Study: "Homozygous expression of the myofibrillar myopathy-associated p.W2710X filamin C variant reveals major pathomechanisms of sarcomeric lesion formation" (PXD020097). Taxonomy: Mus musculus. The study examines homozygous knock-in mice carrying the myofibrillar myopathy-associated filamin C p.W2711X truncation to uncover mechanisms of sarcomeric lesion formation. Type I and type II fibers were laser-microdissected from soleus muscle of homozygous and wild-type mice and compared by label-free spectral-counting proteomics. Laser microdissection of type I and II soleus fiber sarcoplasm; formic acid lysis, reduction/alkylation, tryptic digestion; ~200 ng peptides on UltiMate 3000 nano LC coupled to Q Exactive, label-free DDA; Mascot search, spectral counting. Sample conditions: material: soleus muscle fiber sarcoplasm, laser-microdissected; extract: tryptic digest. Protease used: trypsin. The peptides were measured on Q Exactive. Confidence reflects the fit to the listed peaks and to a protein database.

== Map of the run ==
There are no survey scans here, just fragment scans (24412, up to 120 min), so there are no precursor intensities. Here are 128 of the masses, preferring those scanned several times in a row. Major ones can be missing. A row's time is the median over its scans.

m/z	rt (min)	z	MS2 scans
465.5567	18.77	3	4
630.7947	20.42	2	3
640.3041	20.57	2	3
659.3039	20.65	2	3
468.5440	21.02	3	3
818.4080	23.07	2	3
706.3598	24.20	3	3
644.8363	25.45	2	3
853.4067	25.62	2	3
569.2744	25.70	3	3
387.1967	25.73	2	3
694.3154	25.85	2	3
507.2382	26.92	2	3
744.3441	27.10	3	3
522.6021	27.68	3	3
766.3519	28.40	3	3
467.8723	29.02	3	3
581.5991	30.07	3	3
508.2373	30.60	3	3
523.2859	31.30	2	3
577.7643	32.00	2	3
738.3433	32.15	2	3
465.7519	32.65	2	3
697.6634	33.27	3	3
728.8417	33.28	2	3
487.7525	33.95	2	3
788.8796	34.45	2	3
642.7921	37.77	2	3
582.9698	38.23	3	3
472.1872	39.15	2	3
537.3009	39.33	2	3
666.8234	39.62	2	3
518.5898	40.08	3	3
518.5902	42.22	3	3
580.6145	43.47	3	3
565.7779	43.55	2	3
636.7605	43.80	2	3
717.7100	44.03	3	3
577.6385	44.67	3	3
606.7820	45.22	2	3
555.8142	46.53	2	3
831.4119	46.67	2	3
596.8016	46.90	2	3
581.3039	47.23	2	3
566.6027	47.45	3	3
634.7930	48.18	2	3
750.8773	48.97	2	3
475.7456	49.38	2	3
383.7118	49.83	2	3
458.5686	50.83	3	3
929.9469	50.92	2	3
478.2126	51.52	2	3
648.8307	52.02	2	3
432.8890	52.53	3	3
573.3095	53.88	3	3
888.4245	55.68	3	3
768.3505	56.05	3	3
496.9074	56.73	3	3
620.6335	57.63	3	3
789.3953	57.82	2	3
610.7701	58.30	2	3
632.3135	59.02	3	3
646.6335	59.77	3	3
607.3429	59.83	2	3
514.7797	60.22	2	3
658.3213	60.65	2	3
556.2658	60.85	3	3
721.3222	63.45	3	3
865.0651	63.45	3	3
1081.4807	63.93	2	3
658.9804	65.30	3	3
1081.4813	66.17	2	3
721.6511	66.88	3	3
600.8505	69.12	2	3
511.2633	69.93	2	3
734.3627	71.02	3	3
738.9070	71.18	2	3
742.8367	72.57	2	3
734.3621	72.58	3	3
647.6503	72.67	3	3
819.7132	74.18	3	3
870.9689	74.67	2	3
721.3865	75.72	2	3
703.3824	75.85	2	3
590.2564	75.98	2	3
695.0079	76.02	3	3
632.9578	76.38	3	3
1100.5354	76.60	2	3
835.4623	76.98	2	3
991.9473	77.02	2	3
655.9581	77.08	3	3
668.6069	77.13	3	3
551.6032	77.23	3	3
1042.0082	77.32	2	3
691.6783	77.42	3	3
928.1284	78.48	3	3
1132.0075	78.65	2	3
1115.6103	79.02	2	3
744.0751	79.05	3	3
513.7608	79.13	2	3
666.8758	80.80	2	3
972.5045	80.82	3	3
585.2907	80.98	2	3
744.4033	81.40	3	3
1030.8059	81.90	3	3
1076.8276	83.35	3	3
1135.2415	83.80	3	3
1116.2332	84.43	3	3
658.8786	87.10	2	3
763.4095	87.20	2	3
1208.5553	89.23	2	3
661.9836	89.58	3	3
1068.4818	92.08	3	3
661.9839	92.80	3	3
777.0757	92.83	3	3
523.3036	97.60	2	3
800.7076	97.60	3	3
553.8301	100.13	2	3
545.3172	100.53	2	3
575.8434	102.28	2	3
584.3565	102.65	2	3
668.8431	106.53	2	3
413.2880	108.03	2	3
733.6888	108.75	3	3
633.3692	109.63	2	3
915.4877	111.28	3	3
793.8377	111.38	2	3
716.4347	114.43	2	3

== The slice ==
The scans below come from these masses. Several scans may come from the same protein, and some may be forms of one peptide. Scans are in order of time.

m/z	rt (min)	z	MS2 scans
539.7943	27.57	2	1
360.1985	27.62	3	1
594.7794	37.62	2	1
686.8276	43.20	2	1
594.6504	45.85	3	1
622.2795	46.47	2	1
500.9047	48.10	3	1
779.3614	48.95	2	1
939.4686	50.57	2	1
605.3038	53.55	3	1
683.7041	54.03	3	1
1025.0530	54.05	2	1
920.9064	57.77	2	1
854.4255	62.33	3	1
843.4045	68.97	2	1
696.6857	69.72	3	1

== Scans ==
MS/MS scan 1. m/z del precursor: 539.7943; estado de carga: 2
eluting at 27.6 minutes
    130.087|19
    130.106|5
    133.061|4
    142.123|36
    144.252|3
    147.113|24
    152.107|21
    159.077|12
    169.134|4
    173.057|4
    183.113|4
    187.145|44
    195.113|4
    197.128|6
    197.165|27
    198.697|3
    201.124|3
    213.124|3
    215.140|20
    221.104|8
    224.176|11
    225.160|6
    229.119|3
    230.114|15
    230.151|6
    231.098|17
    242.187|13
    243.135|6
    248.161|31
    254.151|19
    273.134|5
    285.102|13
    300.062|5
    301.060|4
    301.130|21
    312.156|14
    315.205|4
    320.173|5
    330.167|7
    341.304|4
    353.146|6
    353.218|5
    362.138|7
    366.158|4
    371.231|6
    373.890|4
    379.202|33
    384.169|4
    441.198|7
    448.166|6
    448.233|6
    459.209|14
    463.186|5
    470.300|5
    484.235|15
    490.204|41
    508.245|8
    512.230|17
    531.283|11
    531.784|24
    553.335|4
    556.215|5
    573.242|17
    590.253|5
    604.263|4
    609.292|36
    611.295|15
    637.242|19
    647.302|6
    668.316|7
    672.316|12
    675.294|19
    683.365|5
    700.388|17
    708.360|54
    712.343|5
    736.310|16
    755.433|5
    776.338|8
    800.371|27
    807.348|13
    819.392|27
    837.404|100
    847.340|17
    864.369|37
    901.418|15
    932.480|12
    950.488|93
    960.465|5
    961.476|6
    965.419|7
Ranked matches:
- KLEVTEMTK (prob. 0.99)
From: Titin (Ttn, A2ASS6)
Peak identities:
130.087  y1-NH3
147.113  y1
183.113  internal VT-H2O
201.124  internal VT
215.140  internal LE-CO
224.176  b2-H2O
225.160  b2-NH3
229.119  internal EV
230.151  y2-H2O
231.098  internal TE
242.187  b2
243.135  internal LE
248.161  y2
312.156  internal EVT-H2O
330.167  internal EVT
353.218  b3-H2O
362.138  internal TEM
371.231  b3
379.202  y3
459.209  internal EVTE
463.186  internal TEMT
470.300  b4
508.245  y4
531.283  p-NH3^2+
553.335  b5-H2O
609.292  y5
683.365  b6-NH3
700.388  b6
708.360  y6
819.392  y7-H2O
837.404  y7
932.480  b8
950.488  y8

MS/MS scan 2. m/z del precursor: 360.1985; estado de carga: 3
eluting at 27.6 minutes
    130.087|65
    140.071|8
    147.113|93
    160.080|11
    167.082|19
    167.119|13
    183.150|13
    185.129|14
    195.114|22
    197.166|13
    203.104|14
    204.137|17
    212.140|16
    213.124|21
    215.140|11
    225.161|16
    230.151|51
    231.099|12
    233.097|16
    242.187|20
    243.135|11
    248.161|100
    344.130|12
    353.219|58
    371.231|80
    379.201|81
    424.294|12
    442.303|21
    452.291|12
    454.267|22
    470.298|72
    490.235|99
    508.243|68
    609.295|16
The same neutral mass as scan 1, at another charge and at about the same time. Shared peaks include scan 1's b2, b3, b4, y1, y2, y3, y4 and y5.
Ranked matches:
- KLEVTEMTK (prob. 0.99)
From: Titin (Ttn, A2ASS6)
Peak identities:
130.087  y1-NH3
147.113  y1
203.104  internal TE-CO
215.140  internal LE-CO
225.161  b2-NH3
230.151  y2-H2O
231.099  internal TE
233.097  internal MT
242.187  b2
243.135  internal LE
248.161  y2
353.219  b3-H2O
371.231  b3
379.201  y3
442.303  a4
452.291  b4-H2O
470.298  b4
490.235  y4-H2O
508.243  y4
609.295  y5

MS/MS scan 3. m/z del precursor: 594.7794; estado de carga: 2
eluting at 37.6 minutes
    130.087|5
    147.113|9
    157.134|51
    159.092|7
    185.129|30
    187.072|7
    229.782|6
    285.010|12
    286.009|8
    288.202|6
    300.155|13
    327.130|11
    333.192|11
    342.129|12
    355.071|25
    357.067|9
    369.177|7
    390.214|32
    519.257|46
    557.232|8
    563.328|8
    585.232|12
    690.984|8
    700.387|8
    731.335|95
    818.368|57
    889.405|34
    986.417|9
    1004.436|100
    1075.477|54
Ranked matches:
- IADASPDEGWK (prob. 0.99)
From: Titin (Ttn, A2ASS6)
Peak identities:
130.087  y1-NH3
147.113  y1
157.134  a2
159.092  imm W
185.129  b2
187.072  internal AD
300.155  b3
333.192  y2
342.129  internal PDE
390.214  y3
519.257  y4
585.232  internal PDEGW
731.335  y6
818.368  y7
889.405  y8
986.417  y9-H2O
1004.436  y9
1075.477  y10

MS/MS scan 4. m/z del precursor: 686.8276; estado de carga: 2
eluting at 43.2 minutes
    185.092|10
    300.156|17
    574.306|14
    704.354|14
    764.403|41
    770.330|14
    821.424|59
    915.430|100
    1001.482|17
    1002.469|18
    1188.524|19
Ranked matches:
- IADASPDEGWK[Formyl]R (prob. 0.40)
From: Titin (Ttn, A2ASS6), if the peptide is right
Peak identities:
185.092  internal SP
300.156  b3
574.306  y4
915.430  y7
1002.469  y8
1188.524  y10

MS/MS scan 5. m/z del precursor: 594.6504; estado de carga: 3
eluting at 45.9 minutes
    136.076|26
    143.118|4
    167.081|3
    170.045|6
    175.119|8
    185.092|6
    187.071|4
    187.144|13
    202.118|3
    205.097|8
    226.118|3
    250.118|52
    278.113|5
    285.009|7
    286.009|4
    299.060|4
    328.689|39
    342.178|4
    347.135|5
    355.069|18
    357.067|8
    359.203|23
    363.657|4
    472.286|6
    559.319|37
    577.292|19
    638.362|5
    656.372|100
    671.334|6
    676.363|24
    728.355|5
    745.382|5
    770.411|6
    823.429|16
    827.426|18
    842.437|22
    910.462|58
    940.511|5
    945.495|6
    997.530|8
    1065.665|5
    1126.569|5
Ranked matches:
- VKAENEVGIGEPSLPSR (prob. 0.99)
From: Titin (Ttn, A2ASS6)
Peak identities:
167.081  internal PS-H2O
175.119  y1
185.092  internal PS
187.071  internal GE
328.689  y6^2+
342.178  y3-NH3
359.203  y3
472.286  y4
559.319  y5
638.362  y6-H2O
656.372  y6
671.334  b6
827.426  b8
842.437  y8
940.511  b9
997.530  b10
1126.569  b11

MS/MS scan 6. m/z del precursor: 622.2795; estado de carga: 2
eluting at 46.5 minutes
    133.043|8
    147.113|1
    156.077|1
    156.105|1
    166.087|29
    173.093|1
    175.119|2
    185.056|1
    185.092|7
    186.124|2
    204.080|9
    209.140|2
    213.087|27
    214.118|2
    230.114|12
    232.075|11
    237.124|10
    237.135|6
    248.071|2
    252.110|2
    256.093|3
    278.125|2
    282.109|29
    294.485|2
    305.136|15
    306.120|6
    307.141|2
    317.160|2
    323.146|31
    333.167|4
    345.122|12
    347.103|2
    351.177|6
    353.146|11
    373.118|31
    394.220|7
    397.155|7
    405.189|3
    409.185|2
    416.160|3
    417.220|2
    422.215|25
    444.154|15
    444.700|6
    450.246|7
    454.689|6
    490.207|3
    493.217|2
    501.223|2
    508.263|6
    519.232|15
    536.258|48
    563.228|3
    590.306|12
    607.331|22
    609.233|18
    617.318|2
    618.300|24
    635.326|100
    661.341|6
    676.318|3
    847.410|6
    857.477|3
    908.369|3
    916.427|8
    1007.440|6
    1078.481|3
Ranked matches:
- ANHVNVPDC[Carbamidomethyl]AF (prob. 0.99)
From: Titin (Ttn, A2ASS6)
Peak identities:
133.043  imm C(cam)
166.087  y1
185.092  internal PD-CO
186.124  internal VN-CO
204.080  internal C[Carbamidomethyl]A-CO
209.140  internal HV-CO
213.087  internal PD
214.118  internal VN
232.075  internal C[Carbamidomethyl]A
237.124  y2
237.135  internal HV
252.110  internal NH
305.136  b3-H2O
306.120  b3-NH3
323.146  b3
347.103  internal DC[Carbamidomethyl]A
351.177  internal NHV
373.118  internal PDC[Carbamidomethyl]
394.220  a4
397.155  y3
405.189  b4-NH3
422.215  b4
444.154  internal PDC[Carbamidomethyl]A
450.246  internal HVNV
508.263  a5
519.232  b5-NH3
536.258  b5
607.331  a6
609.233  y5
617.318  b6-H2O
618.300  b6-NH3
635.326  b6
847.410  b8
1007.440  b9
1078.481  b10

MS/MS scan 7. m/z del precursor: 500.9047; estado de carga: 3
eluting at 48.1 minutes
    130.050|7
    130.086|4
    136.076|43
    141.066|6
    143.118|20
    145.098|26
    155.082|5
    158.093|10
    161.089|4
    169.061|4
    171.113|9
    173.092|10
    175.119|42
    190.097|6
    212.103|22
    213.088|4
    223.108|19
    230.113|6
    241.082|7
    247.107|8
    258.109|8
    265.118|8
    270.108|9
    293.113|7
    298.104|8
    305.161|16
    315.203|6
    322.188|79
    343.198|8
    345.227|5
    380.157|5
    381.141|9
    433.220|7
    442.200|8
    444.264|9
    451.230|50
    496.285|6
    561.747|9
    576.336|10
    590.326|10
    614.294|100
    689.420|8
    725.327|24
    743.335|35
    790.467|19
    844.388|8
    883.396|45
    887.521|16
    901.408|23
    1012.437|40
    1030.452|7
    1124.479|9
Ranked matches:
- ATGLQEGTEYEFR (prob. 0.99)
From: Titin (Ttn, A2ASS6)
Peak identities:
136.076  imm Y
143.118  internal GL-CO
145.098  a2
155.082  b2-H2O
158.093  y1-NH3
171.113  internal GL
173.092  b2
175.119  y1
212.103  b3-H2O
230.113  b3
258.109  internal QE
265.118  internal EY-CO
293.113  internal EY
305.161  y2-NH3
315.203  a4
322.188  y2
343.198  b4
433.220  y3-H2O
442.200  y7-H2O^2+
451.230  y3
614.294  y4
725.327  y5-H2O
743.335  y5
844.388  y6
883.396  y7-H2O
901.408  y7
1012.437  y8-H2O
1030.452  y8

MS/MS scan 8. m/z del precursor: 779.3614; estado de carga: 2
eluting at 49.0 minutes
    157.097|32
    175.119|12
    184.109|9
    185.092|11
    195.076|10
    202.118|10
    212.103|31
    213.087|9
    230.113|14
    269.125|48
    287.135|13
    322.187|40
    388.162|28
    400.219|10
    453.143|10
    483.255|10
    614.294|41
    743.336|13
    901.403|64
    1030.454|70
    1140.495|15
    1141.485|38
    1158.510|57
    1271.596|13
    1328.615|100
Relative to scan 7, the neutral mass is about 57.02 Da heavier. The peaks in common include that scan's y1, y2, y4, y5, y7 and y8. Moved by the same mass: that scan's b2 to 230.113, b3 to 287.135, b4 to 400.219.
Ranked matches:
- [Carbamidomethyl]-ATGLQEGTEYEFR (prob. 0.70)
From: Titin (Ttn, A2ASS6), if the peptide is right
Peak identities:
175.119  y1
202.118  a2
212.103  b2-H2O
230.113  b2
269.125  b3-H2O
287.135  b3
322.187  y2
400.219  b4
614.294  y4
743.336  y5
901.403  y7
1030.454  y8
1140.495  y9-H2O
1141.485  y9-NH3
1158.510  y9
1271.596  y10
1328.615  y11

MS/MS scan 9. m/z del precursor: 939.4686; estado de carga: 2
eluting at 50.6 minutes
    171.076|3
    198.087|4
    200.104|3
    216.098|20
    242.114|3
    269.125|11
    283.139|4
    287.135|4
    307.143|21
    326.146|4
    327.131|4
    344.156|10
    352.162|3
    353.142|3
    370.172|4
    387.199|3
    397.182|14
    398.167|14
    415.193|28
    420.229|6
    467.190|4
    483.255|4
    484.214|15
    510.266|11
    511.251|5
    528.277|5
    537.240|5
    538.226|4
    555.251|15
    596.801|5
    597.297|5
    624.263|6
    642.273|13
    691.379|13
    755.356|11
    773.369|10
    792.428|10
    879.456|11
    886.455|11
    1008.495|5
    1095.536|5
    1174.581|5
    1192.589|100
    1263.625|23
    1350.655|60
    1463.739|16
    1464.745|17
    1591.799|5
Ranked matches:
- NTAGAISAPSESTGTIIC[Carbamidomethyl]K (prob. 0.99)
From: Titin (Ttn, A2ASS6)
Peak identities:
198.087  b2-H2O
200.104  internal AGA
216.098  b2
269.125  b3-H2O
287.135  b3
307.143  y2
326.146  b4-H2O
327.131  b4-NH3
344.156  b4
387.199  a5
397.182  b5-H2O
398.167  b5-NH3
415.193  b5
420.229  y3
510.266  b6-H2O
511.251  b6-NH3
528.277  b6
596.801  y11^2+
597.297  b7-H2O
691.379  y6
792.428  y7
879.456  y8
1008.495  y9
1095.536  y10
1174.581  y11-H2O
1192.589  y11
1263.625  y12
1350.655  y13
1463.739  y14
1464.745  y14 M+1
1591.799  y16

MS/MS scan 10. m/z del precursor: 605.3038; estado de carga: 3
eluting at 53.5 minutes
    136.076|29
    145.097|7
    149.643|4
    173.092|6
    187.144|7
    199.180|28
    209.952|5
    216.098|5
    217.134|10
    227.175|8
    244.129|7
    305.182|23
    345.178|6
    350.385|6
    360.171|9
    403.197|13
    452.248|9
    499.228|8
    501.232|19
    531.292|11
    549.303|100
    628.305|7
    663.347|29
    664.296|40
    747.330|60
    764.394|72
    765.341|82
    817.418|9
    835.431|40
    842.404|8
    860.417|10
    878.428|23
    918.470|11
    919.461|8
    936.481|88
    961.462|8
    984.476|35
Ranked matches:
- KDAGEYTITATNPFGTK (prob. 0.99)
From: Titin (Ttn, A2ASS6)
Peak identities:
136.076  imm Y
145.097  internal TA-CO
173.092  internal TA
216.098  internal TN
244.129  b2
305.182  y3
403.197  internal PFGT
452.248  y4
501.232  b5
531.292  y5-H2O
549.303  y5
663.347  y6
664.296  b6
747.330  b7-H2O
764.394  y7
765.341  b7
817.418  y8-H2O
835.431  y8
860.417  b8-H2O
878.428  b8
918.470  y9-H2O
919.461  y9-NH3
936.481  y9
961.462  b9-H2O

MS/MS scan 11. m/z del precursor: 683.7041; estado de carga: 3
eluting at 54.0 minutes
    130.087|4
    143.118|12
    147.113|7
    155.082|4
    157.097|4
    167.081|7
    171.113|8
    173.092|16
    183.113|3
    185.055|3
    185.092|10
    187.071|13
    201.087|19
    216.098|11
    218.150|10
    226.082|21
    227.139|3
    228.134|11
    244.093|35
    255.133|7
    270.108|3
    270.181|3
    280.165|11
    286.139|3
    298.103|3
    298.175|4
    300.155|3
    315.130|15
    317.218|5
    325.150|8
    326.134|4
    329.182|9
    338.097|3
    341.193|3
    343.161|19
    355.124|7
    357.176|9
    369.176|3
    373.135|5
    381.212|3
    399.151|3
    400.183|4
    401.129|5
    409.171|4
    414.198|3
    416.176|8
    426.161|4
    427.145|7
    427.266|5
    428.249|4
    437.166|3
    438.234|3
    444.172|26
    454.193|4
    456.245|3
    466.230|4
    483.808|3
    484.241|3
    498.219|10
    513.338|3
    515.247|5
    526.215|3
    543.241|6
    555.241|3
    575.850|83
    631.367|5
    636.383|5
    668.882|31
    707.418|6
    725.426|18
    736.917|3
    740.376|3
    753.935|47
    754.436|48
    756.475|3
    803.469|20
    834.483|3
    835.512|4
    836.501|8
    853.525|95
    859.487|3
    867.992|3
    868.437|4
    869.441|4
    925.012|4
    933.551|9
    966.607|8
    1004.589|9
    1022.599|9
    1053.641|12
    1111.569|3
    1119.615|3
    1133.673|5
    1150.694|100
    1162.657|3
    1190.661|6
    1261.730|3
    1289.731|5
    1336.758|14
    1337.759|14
Ranked matches:
- AENEVGIGEPSLPSRPVVAK (prob. 0.99)
From: Titin (Ttn, A2ASS6)
Peak identities:
130.087  y1-NH3
143.118  internal GI-CO
147.113  y1
157.097  internal VG
167.081  internal PS-H2O
171.113  internal GI
173.092  a2
185.092  internal PS
187.071  internal GE
201.087  b2
216.098  internal EN-CO
218.150  y2
226.082  internal EN-H2O
228.134  internal GIG
244.093  internal EN
270.181  internal VGI
280.165  internal PSL-H2O
286.139  internal EVG
298.103  b3-NH3
298.175  internal PSL
300.155  internal IGE
315.130  b3
317.218  y3
325.150  internal NEV-H2O
341.193  internal PSR
343.161  internal NEV
355.124  internal ENE-H2O
357.176  internal GIGE
373.135  internal ENE
400.183  internal NEVG
416.176  a4
426.161  b4-H2O
427.145  b4-NH3
427.266  y8^2+
444.172  b4
483.808  y9^2+
513.338  y5
515.247  a5
526.215  b5-NH3
543.241  b5
575.850  y11^2+
631.367  y12-H2O^2+
636.383  internal PSRPVV
668.882  y13^2+
725.426  y14^2+
753.935  y15^2+
754.436  y15^2+ M+1
756.475  y7
803.469  y16^2+
835.512  y8-H2O
836.501  y8-NH3
853.525  y8
867.992  y17^2+
925.012  y18^2+
966.607  y9
1053.641  y10
1133.673  y11-NH3
1150.694  y11
1261.730  y12-H2O
1336.758  y13
1337.759  y13 M+1

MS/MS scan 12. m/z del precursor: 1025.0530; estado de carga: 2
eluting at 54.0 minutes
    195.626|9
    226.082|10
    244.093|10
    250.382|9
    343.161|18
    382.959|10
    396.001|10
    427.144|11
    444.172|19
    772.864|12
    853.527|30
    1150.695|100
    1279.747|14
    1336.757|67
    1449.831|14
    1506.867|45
Same neutral mass as scan 11, at another charge and at about the same time. Recurring here: that scan's b4, y8, y11 and y13.
Ranked matches:
- AENEVGIGEPSLPSRPVVAK (prob. 0.90)
From: Titin (Ttn, A2ASS6)
Peak identities:
226.082  internal EN-H2O
244.093  internal EN
343.161  internal NEV
427.144  b4-NH3
444.172  b4
853.527  y8
1150.695  y11
1279.747  y12
1336.757  y13
1449.831  y14
1506.867  y15

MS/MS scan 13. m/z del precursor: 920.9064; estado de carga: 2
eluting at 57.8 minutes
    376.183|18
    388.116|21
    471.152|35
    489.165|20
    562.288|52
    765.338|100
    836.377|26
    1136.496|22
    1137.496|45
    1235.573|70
Ranked matches:
- EEM[Oxidation]TVVWNAPEYDGGK (prob. 0.90)
From: Titin (Ttn, A2ASS6)
Peak identities:
376.183  y4
388.116  b3-H2O
489.165  b4-H2O
765.338  y7
836.377  y8
1136.496  y10
1235.573  y11

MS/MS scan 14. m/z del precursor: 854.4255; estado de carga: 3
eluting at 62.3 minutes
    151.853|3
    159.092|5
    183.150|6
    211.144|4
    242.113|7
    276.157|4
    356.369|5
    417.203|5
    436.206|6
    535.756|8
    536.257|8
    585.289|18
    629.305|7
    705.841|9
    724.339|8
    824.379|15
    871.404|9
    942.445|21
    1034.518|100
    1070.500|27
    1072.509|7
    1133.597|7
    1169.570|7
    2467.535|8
Ranked matches:
- ETSRPNWAQVSATVPITSC[Carbamidomethyl]TVEK (prob. 0.90)
From: Titin (Ttn, A2ASS6)
Peak identities:
159.092  imm W
183.150  internal PI-CO
211.144  internal PI
276.157  y2
436.206  b7^2+
535.756  b9^2+
536.257  b9^2+ M+1
585.289  b10^2+
705.841  b13-H2O^2+
824.379  y7
871.404  b7
942.445  b8
1034.518  y9
1070.500  b9
1133.597  y10
1169.570  b10

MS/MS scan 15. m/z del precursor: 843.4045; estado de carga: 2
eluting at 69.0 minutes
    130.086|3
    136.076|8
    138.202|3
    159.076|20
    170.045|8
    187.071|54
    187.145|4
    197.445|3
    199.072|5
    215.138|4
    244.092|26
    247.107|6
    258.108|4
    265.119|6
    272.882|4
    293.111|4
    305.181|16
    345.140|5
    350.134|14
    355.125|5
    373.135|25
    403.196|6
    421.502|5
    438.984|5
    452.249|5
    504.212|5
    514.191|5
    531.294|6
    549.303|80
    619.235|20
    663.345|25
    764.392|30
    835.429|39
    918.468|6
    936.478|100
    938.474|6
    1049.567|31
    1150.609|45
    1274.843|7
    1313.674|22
Relative to scan 10, the neutral mass is about 128.10 Da lighter. The peaks in common include that scan's y3, y4, y5, y6, y7, y8 and y9. Shifted by that mass: scan 10's b5 to 373.135 (b4 here).
Ranked matches:
- DAGEYTITATNPFGTK (prob. 0.99)
From: Titin (Ttn, A2ASS6)
Peak identities:
130.086  y1-NH3
136.076  imm Y
159.076  a2
187.071  b2
187.145  internal TI-CO
215.138  internal TI
244.092  b3
247.107  internal YT-H2O
258.108  internal AGE
265.119  internal YT
293.111  internal EY
305.181  y3
345.140  a4
350.134  internal GEY
355.125  b4-H2O
373.135  b4
403.196  internal PFGT
452.249  y4
531.294  y5-H2O
549.303  y5
619.235  b6-H2O
663.345  y6
764.392  y7
835.429  y8
918.468  y9-H2O
936.478  y9
1049.567  y10
1150.609  y11
1313.674  y12

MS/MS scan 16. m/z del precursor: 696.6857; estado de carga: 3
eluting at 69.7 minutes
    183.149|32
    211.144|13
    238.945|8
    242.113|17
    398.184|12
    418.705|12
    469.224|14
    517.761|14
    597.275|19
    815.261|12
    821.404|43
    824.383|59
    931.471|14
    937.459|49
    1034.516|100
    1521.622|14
Relative to scan 14, this peptide measures about 473.22 Da lighter. Shared peaks include scan 14's y7 and y9. Shifted by that mass: that scan's b7 to 398.184 (b3 here), b8 to 469.224 (b4 here), b9 to 597.275 (b5 here).
Ranked matches:
- PNWAQVSATVPITSC[Carbamidomethyl]TVEK (prob. 0.90)
From: Titin (Ttn, A2ASS6)
Peak identities:
183.149  internal PI-CO
211.144  internal PI
398.184  b3
469.224  b4
517.761  y9^2+
597.275  b5
824.383  y7
937.459  y8
1034.516  y9

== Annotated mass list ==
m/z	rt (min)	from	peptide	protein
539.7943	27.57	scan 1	KLEVTEMTK	Ttn
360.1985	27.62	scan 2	KLEVTEMTK	Ttn
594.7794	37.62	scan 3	IADASPDEGWK	Ttn
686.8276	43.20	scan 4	IADASPDEGWK[Formyl]R (only a guess)	Ttn, if the peptide is right
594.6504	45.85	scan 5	VKAENEVGIGEPSLPSR	Ttn
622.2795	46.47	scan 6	ANHVNVPDC[Carbamidomethyl]AF	Ttn
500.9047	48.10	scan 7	ATGLQEGTEYEFR	Ttn
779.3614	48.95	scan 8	[Carbamidomethyl]-ATGLQEGTEYEFR (uncertain)	Ttn, if the peptide is right
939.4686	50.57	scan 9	NTAGAISAPSESTGTIIC[Carbamidomethyl]K	Ttn
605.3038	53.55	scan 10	KDAGEYTITATNPFGTK	Ttn
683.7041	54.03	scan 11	AENEVGIGEPSLPSRPVVAK	Ttn
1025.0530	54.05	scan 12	AENEVGIGEPSLPSRPVVAK	Ttn
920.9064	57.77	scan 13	EEM[Oxidation]TVVWNAPEYDGGK	Ttn
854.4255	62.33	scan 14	ETSRPNWAQVSATVPITSC[Carbamidomethyl]TVEK	Ttn
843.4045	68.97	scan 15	DAGEYTITATNPFGTK	Ttn
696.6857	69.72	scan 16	PNWAQVSATVPITSC[Carbamidomethyl]TVEK	Ttn

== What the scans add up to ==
- Scans 1, 2, 3, 5, 6, 7, 9, 10, 11, 12, 13, 14, 15 and 16: 12 peptides of Titin (Ttn, A2ASS6). These scans cover residues 20199-20214, 20259-20280, 20328-20338, 20593-20601, 21218-21240, 21338-21350, 22112-22122, 22141-22159 and 22234-22250 of its 35213 residues. Scans 4 and 8 may belong here too.